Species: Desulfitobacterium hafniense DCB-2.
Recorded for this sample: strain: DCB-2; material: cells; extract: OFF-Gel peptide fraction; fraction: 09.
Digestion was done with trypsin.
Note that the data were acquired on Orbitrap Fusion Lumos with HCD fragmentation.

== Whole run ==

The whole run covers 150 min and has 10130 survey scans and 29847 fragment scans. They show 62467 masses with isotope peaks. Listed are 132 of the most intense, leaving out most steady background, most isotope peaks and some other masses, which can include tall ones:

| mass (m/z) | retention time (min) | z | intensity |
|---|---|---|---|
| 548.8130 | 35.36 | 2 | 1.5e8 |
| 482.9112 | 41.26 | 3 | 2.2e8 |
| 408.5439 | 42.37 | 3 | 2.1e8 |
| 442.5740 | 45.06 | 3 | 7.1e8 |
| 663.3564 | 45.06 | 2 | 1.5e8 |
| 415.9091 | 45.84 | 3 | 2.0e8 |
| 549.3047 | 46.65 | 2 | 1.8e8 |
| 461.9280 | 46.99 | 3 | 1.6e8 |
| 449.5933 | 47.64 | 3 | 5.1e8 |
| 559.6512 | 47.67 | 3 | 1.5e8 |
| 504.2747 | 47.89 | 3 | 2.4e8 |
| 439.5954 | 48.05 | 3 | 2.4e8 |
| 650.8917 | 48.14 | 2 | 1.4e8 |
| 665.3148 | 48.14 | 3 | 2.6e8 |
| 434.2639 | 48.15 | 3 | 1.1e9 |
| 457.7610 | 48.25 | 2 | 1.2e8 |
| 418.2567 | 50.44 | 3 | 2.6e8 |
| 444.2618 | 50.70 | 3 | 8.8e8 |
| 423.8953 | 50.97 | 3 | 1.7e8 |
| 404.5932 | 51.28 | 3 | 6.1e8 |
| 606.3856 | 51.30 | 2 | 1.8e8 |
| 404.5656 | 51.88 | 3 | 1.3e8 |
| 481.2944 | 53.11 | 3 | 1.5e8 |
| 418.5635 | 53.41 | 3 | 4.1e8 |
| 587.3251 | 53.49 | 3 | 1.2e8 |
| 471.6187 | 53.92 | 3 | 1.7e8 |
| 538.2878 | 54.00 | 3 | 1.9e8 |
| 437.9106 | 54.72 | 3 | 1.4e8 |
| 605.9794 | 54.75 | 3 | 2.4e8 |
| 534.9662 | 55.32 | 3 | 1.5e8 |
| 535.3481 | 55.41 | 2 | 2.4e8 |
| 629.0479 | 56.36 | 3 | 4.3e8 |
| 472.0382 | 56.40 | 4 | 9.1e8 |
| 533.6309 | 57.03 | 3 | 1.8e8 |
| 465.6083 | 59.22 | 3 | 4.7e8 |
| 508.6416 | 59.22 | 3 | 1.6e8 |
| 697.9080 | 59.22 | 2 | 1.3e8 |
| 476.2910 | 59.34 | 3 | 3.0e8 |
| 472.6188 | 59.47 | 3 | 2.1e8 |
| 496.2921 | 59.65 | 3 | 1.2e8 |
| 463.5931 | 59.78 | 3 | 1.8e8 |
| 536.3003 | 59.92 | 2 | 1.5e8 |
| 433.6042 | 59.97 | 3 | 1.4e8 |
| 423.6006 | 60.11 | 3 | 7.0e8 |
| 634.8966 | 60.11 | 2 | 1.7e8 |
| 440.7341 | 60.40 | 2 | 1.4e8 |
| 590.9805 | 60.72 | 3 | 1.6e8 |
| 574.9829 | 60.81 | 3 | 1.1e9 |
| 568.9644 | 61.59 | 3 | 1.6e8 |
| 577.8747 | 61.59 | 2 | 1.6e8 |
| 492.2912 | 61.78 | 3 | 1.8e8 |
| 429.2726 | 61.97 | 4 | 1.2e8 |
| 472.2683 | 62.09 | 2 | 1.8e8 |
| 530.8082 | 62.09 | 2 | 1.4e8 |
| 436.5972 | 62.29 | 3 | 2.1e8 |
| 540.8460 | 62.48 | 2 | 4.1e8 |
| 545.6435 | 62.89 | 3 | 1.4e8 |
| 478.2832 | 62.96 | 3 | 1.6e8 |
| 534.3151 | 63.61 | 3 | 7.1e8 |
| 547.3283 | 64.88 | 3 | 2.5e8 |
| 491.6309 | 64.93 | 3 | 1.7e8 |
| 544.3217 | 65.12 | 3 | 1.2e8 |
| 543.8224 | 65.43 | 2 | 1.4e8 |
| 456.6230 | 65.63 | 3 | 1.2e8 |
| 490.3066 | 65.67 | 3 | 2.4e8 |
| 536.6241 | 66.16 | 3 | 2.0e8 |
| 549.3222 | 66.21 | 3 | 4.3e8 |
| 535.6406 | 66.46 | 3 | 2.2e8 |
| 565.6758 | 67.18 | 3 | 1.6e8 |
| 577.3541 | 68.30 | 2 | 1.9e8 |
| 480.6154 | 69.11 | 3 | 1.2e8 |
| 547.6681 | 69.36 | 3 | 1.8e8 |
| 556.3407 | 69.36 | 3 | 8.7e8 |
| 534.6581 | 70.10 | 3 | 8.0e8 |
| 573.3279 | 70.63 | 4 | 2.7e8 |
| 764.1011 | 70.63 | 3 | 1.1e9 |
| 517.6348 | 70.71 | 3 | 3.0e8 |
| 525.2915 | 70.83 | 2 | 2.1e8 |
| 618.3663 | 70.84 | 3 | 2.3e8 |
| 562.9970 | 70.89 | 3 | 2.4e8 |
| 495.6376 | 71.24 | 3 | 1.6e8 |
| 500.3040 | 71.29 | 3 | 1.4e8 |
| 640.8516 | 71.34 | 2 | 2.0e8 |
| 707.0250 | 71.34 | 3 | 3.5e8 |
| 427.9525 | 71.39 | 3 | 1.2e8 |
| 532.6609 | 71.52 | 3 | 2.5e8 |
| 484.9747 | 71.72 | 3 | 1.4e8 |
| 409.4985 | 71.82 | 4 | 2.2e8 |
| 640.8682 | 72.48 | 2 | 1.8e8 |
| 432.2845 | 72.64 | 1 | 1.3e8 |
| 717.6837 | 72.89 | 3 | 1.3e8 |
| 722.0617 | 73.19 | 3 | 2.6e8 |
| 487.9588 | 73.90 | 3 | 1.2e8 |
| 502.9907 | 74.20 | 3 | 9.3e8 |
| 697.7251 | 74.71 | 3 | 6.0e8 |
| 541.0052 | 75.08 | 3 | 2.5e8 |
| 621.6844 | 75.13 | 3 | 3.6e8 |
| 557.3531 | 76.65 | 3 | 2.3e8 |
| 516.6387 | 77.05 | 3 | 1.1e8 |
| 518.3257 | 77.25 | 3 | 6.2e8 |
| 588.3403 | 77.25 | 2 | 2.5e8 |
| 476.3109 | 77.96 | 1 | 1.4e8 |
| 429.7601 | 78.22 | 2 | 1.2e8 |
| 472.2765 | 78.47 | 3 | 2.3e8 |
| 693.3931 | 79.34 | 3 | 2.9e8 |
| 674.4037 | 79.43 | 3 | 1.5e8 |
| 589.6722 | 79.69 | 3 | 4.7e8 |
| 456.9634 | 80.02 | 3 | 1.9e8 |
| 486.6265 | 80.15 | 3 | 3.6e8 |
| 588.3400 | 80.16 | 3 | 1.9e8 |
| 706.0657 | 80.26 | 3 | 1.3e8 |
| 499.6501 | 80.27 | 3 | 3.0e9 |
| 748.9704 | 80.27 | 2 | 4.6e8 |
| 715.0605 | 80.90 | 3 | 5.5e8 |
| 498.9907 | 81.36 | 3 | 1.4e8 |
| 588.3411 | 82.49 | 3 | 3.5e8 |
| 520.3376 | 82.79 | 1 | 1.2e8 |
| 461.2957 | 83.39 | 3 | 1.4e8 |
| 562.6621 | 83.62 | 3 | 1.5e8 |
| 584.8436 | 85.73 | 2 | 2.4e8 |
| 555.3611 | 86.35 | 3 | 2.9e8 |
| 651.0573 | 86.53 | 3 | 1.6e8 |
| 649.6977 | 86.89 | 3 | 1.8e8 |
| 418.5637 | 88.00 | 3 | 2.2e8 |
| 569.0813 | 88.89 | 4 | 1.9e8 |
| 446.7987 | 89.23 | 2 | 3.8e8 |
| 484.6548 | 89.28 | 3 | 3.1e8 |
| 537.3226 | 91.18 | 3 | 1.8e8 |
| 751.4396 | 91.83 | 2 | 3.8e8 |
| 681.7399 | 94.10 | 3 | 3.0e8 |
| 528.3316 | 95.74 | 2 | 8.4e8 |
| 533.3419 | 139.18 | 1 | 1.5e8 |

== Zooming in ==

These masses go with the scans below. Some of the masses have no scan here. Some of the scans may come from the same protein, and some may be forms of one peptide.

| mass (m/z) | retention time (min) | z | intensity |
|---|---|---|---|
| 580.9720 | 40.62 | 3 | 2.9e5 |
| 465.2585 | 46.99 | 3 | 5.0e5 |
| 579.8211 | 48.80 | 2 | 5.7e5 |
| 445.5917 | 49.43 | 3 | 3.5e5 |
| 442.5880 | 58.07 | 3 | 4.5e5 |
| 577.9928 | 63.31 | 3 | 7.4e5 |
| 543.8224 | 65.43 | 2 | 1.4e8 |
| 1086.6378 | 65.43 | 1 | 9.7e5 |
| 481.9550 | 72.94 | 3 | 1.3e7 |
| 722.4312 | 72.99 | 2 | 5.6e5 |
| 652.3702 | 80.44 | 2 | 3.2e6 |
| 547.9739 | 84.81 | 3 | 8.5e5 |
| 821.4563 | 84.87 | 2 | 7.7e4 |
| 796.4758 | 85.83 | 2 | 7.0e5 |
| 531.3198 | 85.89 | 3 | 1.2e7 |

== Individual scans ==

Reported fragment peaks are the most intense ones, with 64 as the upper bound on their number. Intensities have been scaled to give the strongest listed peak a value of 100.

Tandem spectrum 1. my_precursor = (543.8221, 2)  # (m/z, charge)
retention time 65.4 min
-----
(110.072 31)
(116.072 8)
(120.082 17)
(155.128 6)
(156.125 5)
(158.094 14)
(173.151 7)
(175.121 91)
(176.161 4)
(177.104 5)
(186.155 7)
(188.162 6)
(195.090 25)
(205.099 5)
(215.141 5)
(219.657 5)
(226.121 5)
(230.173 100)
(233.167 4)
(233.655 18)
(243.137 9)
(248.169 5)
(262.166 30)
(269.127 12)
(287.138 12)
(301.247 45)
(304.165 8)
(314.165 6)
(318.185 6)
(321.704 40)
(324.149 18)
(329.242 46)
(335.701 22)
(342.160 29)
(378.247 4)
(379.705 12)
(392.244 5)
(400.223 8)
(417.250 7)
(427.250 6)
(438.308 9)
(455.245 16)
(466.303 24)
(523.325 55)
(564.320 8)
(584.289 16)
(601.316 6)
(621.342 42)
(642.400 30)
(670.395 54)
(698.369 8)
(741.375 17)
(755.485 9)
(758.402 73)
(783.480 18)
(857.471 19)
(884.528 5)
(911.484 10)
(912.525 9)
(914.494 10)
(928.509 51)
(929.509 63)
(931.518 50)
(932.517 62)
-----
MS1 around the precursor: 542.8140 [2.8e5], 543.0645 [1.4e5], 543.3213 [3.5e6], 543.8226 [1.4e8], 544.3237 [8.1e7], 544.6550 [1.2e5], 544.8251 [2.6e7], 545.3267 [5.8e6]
Possible identities:
1) [TMT6plex]-VHGFLER 99%
From: Large ribosomal subunit protein bL34 (rpmH, B8G0L7)
Fragment ions: 230.173 [tag ion]; 175.121 [y1]; 758.402 [y6]; 523.325 [b3]; 670.395 [b4]; 329.242 [b1]; 301.247 [a1]; 621.342 [y5]; 110.072 [H immonium]; 642.400 [a4]; 342.160 [internal HGF]; 195.090 [internal HG]; 466.303 [b2]; 335.701 [b4^2]; 783.480 [b5]; 120.082 [F immonium]; 741.375 [y6-NH3]; 455.245 [internal HGFL]; 158.094 [y1-NH3]; 379.705 [y6^2]; 287.138 [y2-NH3]; 912.525 [b6]; 243.137 [internal LE]; 755.485 [a5]; 438.308 [a2]; 400.223 [y3-NH3]; 564.320 [y4]; 304.165 [y2]; 417.250 [y3]; 318.185 [internal GFL]; 392.244 [b5^2]; 205.099 [internal GF]; 884.528 [a6]; 215.141 [internal LE-CO]; 177.104 [internal GF-CO]

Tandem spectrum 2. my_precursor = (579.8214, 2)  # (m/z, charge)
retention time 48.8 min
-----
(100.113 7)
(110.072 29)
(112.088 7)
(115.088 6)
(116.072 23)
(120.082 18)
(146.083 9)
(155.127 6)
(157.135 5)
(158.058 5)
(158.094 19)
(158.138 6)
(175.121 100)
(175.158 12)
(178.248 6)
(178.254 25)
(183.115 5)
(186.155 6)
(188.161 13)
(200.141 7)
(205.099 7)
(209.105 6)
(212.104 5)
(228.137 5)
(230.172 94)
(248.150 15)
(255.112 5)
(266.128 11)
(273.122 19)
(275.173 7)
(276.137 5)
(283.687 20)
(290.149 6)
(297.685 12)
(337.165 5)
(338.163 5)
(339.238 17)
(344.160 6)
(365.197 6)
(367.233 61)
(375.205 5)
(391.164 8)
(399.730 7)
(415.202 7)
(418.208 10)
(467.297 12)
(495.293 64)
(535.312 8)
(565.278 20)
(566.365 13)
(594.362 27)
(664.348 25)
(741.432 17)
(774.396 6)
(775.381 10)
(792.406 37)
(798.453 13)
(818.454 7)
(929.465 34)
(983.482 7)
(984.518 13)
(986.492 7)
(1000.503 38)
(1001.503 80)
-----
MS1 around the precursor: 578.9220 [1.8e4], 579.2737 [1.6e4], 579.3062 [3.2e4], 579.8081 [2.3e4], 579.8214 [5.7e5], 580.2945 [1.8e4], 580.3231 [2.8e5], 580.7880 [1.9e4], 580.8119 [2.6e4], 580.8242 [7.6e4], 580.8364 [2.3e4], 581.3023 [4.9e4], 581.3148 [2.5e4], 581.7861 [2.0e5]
Possible identities:
1) [TMT6plex]-HQVFGADR 99%
From: Molybdopterin oxidoreductase (Dhaf_4699, B8FXU4)
Fragment ions: 175.121 [y1]; 230.172 [tag ion]; 495.293 [b2]; 367.233 [b1]; 792.406 [y7]; 110.072 [H immonium]; 594.362 [b3]; 664.348 [y6]; 565.278 [y5]; 273.122 [y2-NH3]; 158.094 [y1-NH3]; 120.082 [F immonium]; 741.432 [b4]; 339.238 [a1]; 984.518 [b7]; 566.365 [a3]; 798.453 [b5]; 467.297 [a2]; 418.208 [y4]; 775.381 [y7-NH3]; 391.164 [internal FGAD]; 205.099 [internal FG]; 200.141 [internal QV-CO]; 112.088 [R-NH3 immonium]; 399.730 [b5^2]; 290.149 [y2]; 774.396 [y7-H2O]; 344.160 [y3-NH3]; 375.205 [internal QVF]; 228.137 [internal QV]; 276.137 [internal FGA]

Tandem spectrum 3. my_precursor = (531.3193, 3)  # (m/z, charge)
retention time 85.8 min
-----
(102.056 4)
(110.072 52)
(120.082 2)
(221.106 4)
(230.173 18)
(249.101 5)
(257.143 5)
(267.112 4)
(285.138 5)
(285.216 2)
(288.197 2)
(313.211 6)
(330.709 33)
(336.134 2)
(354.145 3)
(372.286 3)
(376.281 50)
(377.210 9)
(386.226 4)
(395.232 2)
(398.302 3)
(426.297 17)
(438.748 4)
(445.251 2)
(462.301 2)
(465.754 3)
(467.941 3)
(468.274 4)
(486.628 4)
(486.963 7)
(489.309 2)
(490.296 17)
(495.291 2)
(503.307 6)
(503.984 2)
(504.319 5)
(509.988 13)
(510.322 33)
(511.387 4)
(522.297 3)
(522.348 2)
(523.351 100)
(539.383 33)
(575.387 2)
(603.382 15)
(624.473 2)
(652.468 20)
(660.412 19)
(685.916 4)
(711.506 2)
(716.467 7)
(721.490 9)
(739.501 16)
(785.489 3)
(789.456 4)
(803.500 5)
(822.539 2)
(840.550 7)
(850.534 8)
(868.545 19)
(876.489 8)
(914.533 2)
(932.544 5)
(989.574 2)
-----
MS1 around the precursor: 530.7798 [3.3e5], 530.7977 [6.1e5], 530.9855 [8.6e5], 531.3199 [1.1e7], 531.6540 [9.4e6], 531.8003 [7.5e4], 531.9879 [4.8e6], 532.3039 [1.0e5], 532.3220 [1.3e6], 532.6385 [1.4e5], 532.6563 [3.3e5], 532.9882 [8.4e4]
Possible identities:
1) [TMT6plex]-M[Oxidation]LLLSEHFK[TMT6plex] 99%
From: Polyprenyl synthetase (Dhaf_3364, B8G2N2)
Fragment ions: 523.351 [y2]; 110.072 [H immonium]; 376.281 [y1]; 539.383 [b3-CH4SO]; 330.709 [y3^2]; 652.468 [b4-CH4SO]; 868.545 [b6-CH4SO]; 660.412 [y3]; 230.173 [tag ion]; 426.297 [b2-CH4SO]; 490.296 [b2]; 739.501 [b5-CH4SO]; 603.382 [b3]; 509.988 [p-CH4SO^3]; 377.210 [b1]; 876.489 [y5]; 716.467 [b4]; 932.544 [b6]; 257.143 [internal HF-CO]; 285.138 [internal HF]; 803.500 [b5]; 249.101 [internal EH-H2O]; 438.748 [y5^2]; 789.456 [y4]; 267.112 [internal EH]; 102.056 [E immonium]; 386.226 [y4-H2O^2]; 354.145 [internal SEH]; 785.489 [b5-H2O]; 462.301 [a2]; 914.533 [b6-H2O]; 989.574 [y6]; 495.291 [y6^2]; 336.134 [internal SEH-H2O]; 120.082 [F immonium]; 395.232 [y4^2]; 575.387 [a3]

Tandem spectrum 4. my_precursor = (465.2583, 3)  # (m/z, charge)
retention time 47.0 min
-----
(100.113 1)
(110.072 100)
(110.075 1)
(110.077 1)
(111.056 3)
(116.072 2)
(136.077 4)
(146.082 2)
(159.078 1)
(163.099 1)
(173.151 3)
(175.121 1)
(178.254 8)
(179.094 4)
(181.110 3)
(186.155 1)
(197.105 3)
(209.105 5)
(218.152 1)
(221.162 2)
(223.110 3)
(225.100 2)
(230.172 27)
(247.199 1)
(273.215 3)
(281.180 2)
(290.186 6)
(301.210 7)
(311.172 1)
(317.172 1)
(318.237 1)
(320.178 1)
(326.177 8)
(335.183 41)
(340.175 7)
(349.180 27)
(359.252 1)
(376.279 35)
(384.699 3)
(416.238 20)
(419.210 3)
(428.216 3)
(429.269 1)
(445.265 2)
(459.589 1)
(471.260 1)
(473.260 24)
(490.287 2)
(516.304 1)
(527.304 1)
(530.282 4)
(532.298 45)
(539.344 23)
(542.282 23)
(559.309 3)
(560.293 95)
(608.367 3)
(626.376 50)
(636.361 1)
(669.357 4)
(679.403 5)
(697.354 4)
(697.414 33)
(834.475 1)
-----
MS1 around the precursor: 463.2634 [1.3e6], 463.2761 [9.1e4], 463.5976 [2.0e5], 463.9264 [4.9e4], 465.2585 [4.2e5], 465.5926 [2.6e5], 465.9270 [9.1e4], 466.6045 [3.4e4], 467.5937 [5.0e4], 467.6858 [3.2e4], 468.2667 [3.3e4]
Possible identities:
1) [TMT6plex]-ADGSHASYK[TMT6plex] 99%
From: Heat shock protein Hsp20 (Dhaf_3725, B8FRI1)
Fragment ions: 110.072 [H immonium]; 560.293 [b4]; 626.376 [y3]; 532.298 [a4]; 376.279 [y1]; 697.414 [y4]; 230.172 [tag ion]; 349.180 [b5^2]; 473.260 [b3]; 542.282 [b4-H2O]; 539.344 [y2]; 416.238 [b2]; 340.175 [b5-H2O^2]; 301.210 [b1]; 209.105 [internal HA]; 679.403 [y4-H2O]; 669.357 [a5]; 697.354 [b5]; 136.077 [Y immonium]; 419.210 [b7-H2O^2]; 608.367 [y3-H2O]; 428.216 [b7^2]; 273.215 [a1]; 181.110 [internal HA-CO]; 197.105 [internal SH-CO]; 384.699 [b6^2]; 445.265 [a3]; 225.100 [internal SH]; 159.078 [internal AS]; 359.252 [y1-NH3]; 834.475 [y5]

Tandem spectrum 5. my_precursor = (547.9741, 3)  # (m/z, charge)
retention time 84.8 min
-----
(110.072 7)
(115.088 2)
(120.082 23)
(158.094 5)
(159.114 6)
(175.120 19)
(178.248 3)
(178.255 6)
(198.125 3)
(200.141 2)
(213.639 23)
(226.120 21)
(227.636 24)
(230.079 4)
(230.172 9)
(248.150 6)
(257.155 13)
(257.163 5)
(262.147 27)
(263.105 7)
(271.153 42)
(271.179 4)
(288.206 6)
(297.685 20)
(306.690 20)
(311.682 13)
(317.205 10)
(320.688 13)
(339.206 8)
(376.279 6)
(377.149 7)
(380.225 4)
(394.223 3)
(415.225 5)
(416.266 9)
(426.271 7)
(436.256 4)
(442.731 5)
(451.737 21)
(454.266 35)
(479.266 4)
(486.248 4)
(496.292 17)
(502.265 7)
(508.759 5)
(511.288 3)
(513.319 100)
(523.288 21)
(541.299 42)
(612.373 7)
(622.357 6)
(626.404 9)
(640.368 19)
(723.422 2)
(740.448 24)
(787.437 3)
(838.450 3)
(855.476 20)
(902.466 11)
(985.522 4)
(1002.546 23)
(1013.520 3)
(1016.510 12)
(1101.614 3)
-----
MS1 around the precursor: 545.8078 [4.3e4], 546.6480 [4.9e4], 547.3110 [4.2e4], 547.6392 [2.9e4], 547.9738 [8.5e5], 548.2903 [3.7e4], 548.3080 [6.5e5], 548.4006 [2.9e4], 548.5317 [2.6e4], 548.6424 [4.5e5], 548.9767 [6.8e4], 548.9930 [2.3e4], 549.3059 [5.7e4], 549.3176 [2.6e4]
Possible identities:
1) [TMT6plex]-SHSVFDNIPQLR 99%
From: Molybdopterin oxidoreductase (Dhaf_4699, B8FXU4)
Fragment ions: 513.319 [y4]; 271.153 [b3^2]; 541.299 [b3]; 454.266 [b2]; 262.147 [b3-H2O^2]; 740.448 [y6]; 227.636 [b2^2]; 120.082 [F immonium]; 1002.546 [y8]; 523.288 [b3-H2O]; 226.120 [internal PQ]; 451.737 [b6^2]; 855.476 [y7]; 640.368 [b4]; 175.120 [y1]; 496.292 [y4-NH3]; 320.688 [b4^2]; 311.682 [b4-H2O^2]; 1016.510 [b7]; 902.466 [b6]; 317.205 [b1]; 626.404 [y5]; 416.266 [y3]; 230.172 [tag ion]; 339.206 [internal IPQ]; 110.072 [H immonium]; 612.373 [a4]; 263.105 [internal FD]; 426.271 [a2]; 377.149 [internal FDN]; 622.357 [b4-H2O]; 288.206 [y2]; 508.759 [b7^2]; 257.163 [y4^2]; 158.094 [y1-NH3]; 442.731 [b6-H2O^2]; 985.522 [y8-NH3]; 271.179 [y2-NH3]; 230.079 [internal DN]; 436.256 [b2-H2O]; 394.223 [b5^2]; 198.125 [internal PQ-CO]; 1101.614 [y9]; 838.450 [y7-NH3]; 787.437 [b5]; 723.422 [y6-NH3]

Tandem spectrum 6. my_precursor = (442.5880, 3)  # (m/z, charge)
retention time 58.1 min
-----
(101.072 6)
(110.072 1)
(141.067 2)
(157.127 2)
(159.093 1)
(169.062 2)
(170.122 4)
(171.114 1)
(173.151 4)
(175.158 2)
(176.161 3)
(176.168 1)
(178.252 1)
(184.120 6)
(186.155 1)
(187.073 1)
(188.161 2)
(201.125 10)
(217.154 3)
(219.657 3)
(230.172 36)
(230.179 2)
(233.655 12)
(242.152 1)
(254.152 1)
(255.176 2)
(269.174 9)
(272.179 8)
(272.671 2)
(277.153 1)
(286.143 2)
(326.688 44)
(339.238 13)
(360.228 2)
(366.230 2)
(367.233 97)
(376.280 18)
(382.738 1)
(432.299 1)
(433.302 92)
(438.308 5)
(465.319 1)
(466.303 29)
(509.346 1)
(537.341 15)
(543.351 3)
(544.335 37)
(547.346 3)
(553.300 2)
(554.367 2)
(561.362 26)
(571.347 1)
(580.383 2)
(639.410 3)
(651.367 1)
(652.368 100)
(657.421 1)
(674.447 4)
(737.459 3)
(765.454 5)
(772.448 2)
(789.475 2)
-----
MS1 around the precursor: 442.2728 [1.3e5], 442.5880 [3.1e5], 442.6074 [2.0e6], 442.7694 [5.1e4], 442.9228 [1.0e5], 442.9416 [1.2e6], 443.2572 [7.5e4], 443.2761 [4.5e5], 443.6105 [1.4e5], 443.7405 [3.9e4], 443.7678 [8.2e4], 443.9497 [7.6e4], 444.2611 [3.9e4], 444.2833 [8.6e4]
Possible identities:
1) [TMT6plex]-HWEPGGGK[TMT6plex] 95%
From: Molybdopterin oxidoreductase (Dhaf_4699, B8FXU4)
Fragment ions: 367.233 [b1]; 433.302 [y2]; 230.172 [tag ion]; 376.280 [y1]; 339.238 [a1]; 184.120 [b1^2]; 217.154 [y2^2]; 547.346 [y4]; 159.093 [W immonium]; 110.072 [H immonium]

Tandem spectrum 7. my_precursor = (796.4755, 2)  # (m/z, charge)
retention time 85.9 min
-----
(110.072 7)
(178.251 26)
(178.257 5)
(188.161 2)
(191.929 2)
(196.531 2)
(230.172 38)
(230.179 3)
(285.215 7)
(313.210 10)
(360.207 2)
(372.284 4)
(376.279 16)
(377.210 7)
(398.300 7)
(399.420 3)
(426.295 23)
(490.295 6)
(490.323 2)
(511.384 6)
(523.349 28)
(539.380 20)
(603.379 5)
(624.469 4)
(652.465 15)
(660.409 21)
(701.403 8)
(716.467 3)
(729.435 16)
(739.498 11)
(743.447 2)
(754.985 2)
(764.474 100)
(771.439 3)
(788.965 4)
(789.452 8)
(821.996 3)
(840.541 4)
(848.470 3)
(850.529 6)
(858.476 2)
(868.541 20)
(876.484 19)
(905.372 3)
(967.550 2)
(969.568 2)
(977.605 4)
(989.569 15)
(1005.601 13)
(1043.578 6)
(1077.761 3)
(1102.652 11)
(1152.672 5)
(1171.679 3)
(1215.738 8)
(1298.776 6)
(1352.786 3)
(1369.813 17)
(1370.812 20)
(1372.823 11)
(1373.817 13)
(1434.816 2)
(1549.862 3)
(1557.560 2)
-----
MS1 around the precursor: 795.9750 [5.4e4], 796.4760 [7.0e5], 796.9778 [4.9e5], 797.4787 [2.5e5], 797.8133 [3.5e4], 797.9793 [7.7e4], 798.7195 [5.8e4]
Same neutral mass as scan 3, at another charge and at about the same time. The peaks in common include scan 3's b3, b4, y1, y2, y3, y4, y5 and y6.
Possible identities:
1) [TMT6plex]-M[Oxidation]LLLSEHFK[TMT6plex] 99%
From: Polyprenyl synthetase (Dhaf_3364, B8G2N2)
Fragment ions: 764.474 [p-CH4SO^2]; 230.172 [tag ion]; 523.349 [y2]; 426.295 [b2-CH4SO]; 660.409 [y3]; 539.380 [b3-CH4SO]; 868.541 [b6-CH4SO]; 876.484 [y5]; 376.279 [y1]; 652.465 [b4-CH4SO]; 989.569 [y6]; 1005.601 [b7-CH4SO]; 739.498 [b5-CH4SO]; 1102.652 [y7]; 1215.738 [y8]; 789.452 [y4]; 110.072 [H immonium]; 377.210 [b1]; 490.295 [b2]; 603.379 [b3]; 1152.672 [b8-CH4SO]; 716.467 [b4]; 771.439 [y4-H2O]; 858.476 [y5-H2O]

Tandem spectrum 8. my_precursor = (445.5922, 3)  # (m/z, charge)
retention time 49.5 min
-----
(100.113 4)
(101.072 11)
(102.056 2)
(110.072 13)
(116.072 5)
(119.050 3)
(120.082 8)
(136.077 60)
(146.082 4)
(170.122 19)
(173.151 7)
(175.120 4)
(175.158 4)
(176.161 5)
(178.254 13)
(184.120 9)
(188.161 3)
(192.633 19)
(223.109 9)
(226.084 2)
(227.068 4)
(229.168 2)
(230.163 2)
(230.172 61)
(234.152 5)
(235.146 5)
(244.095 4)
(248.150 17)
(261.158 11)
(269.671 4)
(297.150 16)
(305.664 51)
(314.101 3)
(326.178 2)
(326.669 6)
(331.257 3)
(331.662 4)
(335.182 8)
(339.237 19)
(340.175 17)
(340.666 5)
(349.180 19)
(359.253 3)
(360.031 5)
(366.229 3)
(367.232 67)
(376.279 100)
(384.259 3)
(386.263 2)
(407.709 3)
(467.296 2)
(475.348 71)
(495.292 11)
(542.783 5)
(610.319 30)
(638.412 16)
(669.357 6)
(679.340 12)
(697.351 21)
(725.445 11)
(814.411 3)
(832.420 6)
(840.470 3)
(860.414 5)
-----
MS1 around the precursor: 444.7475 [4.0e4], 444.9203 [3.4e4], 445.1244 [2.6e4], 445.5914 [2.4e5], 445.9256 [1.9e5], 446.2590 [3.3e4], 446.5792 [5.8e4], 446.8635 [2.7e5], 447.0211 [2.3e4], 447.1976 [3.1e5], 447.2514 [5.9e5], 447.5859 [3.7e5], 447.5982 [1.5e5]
Possible identities:
1) [TMT6plex]-HQDSYVK[TMT6plex] 99%
From: UPF0597 protein DSY1109 (DSY1109, Q24YJ4)
Fragment ions: 376.279 [y1]; 475.348 [y2]; 367.232 [b1]; 230.172 [tag ion]; 136.077 [Y immonium]; 305.664 [b3^2]; 610.319 [b3]; 697.351 [b4]; 349.180 [b4^2]; 339.237 [a1]; 248.150 [b2^2]; 340.175 [b4-H2O^2]; 297.150 [b3-NH3^2]; 638.412 [y3]; 110.072 [H immonium]; 679.340 [b4-H2O]; 725.445 [y4]; 101.072 [Q immonium]; 495.292 [b2]; 184.120 [b1^2]; 832.420 [a5]; 669.357 [a4]; 860.414 [b5]; 340.666 [b4-NH3^2]; 244.095 [internal QD]; 359.253 [y1-NH3]; 840.470 [y5]; 467.296 [a2]

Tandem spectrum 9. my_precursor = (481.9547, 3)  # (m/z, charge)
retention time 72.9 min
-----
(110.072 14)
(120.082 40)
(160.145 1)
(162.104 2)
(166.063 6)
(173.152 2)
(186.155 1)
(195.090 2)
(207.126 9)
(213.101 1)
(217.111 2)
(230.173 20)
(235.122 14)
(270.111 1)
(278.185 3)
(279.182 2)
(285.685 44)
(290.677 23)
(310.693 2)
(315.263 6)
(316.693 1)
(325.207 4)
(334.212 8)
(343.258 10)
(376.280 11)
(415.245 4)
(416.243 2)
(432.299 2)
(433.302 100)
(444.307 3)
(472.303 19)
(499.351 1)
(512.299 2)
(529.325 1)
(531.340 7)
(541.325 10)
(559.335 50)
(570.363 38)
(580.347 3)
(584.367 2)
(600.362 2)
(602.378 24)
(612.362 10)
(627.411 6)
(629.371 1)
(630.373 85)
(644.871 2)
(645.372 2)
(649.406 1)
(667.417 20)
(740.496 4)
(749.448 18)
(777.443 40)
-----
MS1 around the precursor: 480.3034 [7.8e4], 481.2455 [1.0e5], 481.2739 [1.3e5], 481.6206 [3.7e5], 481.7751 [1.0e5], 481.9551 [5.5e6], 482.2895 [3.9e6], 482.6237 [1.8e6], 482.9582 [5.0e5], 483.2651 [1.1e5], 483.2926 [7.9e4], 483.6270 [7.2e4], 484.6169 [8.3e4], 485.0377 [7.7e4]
Possible identities:
1) [TMT6plex]-IESAFPHGK[TMT6plex] 99%
From: Fumarate reductase/succinate dehydrogenase flavoprotein domain protein (Dhaf_2538, B8FUF1)
Fragment ions: 433.302 [y2]; 630.373 [b4]; 559.335 [b3]; 285.685 [y3^2]; 777.443 [b5]; 120.082 [F immonium]; 570.363 [y3]; 602.378 [a4]; 230.173 [tag ion]; 667.417 [y4]; 472.303 [b2]; 749.448 [a5]; 110.072 [H immonium]; 235.122 [internal PH]; 376.280 [y1]; 541.325 [b3-H2O]; 612.362 [b4-H2O]; 343.258 [b1]; 207.126 [internal PH-CO]; 334.212 [y4^2]; 531.340 [a3]; 315.263 [a1]; 444.307 [a2]; 195.090 [internal HG]; 649.406 [y4-H2O]

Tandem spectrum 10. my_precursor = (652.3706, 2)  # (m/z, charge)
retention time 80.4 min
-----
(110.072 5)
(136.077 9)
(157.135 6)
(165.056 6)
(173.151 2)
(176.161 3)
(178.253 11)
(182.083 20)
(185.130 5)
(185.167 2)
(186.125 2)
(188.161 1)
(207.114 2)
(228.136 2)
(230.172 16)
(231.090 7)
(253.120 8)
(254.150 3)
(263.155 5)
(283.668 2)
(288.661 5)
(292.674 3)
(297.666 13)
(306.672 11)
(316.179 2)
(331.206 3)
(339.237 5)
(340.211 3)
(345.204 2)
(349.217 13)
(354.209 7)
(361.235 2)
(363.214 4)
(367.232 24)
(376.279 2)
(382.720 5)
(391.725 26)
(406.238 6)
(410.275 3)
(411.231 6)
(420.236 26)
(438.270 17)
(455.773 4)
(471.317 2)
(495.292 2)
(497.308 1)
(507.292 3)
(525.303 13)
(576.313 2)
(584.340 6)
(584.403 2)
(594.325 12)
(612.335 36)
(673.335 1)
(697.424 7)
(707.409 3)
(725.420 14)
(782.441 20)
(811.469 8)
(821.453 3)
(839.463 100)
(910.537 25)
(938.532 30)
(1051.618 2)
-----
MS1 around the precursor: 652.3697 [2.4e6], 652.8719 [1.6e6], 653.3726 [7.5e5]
Possible identities:
1) [TMT6plex]-HASSLGGVIAY 99%
From: Probable butyrate kinase (buk, B8FQA1)
Fragment ions: 839.463 [b7]; 612.335 [b4]; 938.532 [b8]; 391.725 [b6^2]; 420.236 [b7^2]; 910.537 [a8]; 367.232 [b1]; 782.441 [b6]; 182.083 [y1]; 438.270 [b2]; 230.172 [tag ion]; 725.420 [b5]; 525.303 [b3]; 594.325 [b4-H2O]; 136.077 [Y immonium]; 811.469 [a7]; 253.120 [y2]; 354.209 [b5-H2O^2]; 697.424 [a5]; 584.340 [a4]; 411.231 [b7-H2O^2]; 157.135 [internal IA-CO]; 339.237 [a1]; 185.130 [internal IA]; 382.720 [b6-H2O^2]; 110.072 [H immonium]; 363.214 [b5^2]; 507.292 [b3-H2O]; 707.409 [b5-H2O]; 410.275 [a2]; 821.453 [b7-H2O]; 228.136 [internal LGG]; 1051.618 [b9]; 497.308 [a3]

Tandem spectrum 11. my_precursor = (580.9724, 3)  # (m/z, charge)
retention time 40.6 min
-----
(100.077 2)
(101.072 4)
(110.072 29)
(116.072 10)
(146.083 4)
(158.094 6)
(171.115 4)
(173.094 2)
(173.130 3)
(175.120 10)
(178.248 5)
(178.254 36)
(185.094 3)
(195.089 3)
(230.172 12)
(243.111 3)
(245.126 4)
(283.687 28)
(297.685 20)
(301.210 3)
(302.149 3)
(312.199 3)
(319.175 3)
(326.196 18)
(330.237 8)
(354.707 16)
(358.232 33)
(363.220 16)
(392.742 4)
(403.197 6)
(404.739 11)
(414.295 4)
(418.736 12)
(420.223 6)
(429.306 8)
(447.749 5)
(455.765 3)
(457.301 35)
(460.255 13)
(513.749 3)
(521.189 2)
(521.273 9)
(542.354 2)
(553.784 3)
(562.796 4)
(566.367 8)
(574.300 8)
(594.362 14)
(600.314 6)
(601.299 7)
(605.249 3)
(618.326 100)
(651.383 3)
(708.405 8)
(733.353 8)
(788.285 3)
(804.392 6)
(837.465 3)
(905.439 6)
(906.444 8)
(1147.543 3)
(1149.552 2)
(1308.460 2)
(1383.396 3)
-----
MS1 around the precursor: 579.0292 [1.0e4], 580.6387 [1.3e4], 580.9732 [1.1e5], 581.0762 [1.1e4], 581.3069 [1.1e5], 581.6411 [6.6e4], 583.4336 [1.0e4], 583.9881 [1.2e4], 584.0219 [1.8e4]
Possible identities:
1) [TMT6plex]-QVHGGQTADPTTGSR 99%
From: O-acetylhomoserine/O-acetylserine sulfhydrylase (Dhaf_1146, B8G0Z0)
Fragment ions: 618.326 [y6]; 457.301 [b2]; 358.232 [b1]; 110.072 [H immonium]; 297.685 [b3^2]; 326.196 [b4^2]; 354.707 [b5^2]; 594.362 [b3]; 460.255 [b7-H2O^2]; 418.736 [b6^2]; 230.172 [tag ion]; 175.120 [y1]; 521.273 [y5]; 708.405 [b5]; 429.306 [a2]; 566.367 [a3]; 733.353 [y7]; 330.237 [a1]; 601.299 [y6-NH3]; 905.439 [y9]; 804.392 [y8]; 158.094 [y1-NH3]; 420.223 [y4]; 403.197 [y4-NH3]; 600.314 [y6-H2O]; 101.072 [Q immonium]; 245.126 [y2-NH3]; 553.784 [b9-NH3^2]; 195.089 [internal HG]; 319.175 [y3]; 243.111 [internal GGQ]; 1147.543 [y12]; 302.149 [y3-NH3]; 651.383 [b4]; 173.094 [internal TA]

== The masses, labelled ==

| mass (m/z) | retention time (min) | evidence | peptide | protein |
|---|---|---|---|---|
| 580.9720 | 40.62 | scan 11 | [TMT6plex]-QVHGGQTADPTTGSR | O-acetylhomoserine/O-acetylserine sulfhydrylase (B8G0Z0) |
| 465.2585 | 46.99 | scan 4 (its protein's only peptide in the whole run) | [TMT6plex]-ADGSHASYK[TMT6plex] | Heat shock protein Hsp20 (B8FRI1) (rests on one peptide) |
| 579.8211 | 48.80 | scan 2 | [TMT6plex]-HQVFGADR | Molybdopterin oxidoreductase (B8FXU4) |
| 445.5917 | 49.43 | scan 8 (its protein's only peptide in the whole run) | [TMT6plex]-HQDSYVK[TMT6plex] | DSY1109 (rests on one peptide) |
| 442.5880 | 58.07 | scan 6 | [TMT6plex]-HWEPGGGK[TMT6plex] | Molybdopterin oxidoreductase (B8FXU4) |
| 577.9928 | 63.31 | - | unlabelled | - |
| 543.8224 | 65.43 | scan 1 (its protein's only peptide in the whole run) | [TMT6plex]-VHGFLER | rpmH (rests on one peptide) |
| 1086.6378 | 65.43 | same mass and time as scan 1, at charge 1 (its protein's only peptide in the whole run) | [TMT6plex]-VHGFLER | rpmH (rests on one peptide) |
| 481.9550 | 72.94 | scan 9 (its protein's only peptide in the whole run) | [TMT6plex]-IESAFPHGK[TMT6plex] | Fumarate reductase/succinate dehydrogenase flavoprotein domain protein (B8FUF1) (rests on one peptide) |
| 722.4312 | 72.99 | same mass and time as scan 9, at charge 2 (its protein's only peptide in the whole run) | [TMT6plex]-IESAFPHGK[TMT6plex] | Fumarate reductase/succinate dehydrogenase flavoprotein domain protein (B8FUF1) (rests on one peptide) |
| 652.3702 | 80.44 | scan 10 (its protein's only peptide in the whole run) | [TMT6plex]-HASSLGGVIAY | buk (rests on one peptide) |
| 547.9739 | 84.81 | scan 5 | [TMT6plex]-SHSVFDNIPQLR | Molybdopterin oxidoreductase (B8FXU4) |
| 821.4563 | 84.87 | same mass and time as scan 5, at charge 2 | [TMT6plex]-SHSVFDNIPQLR | Molybdopterin oxidoreductase (B8FXU4) |
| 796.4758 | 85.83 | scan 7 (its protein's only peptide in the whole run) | [TMT6plex]-M[Oxidation]LLLSEHFK[TMT6plex] | Polyprenyl synthetase (B8G2N2) (rests on one peptide) |
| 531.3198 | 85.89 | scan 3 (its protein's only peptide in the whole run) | [TMT6plex]-M[Oxidation]LLLSEHFK[TMT6plex] | Polyprenyl synthetase (B8G2N2) (rests on one peptide) |

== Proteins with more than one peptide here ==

- Scans 2, 5 and 6: 3 peptides of Molybdopterin oxidoreductase (Dhaf_4699, B8FXU4). These scans cover residues 108-115, 124-131 and 744-755 of its 869 residues.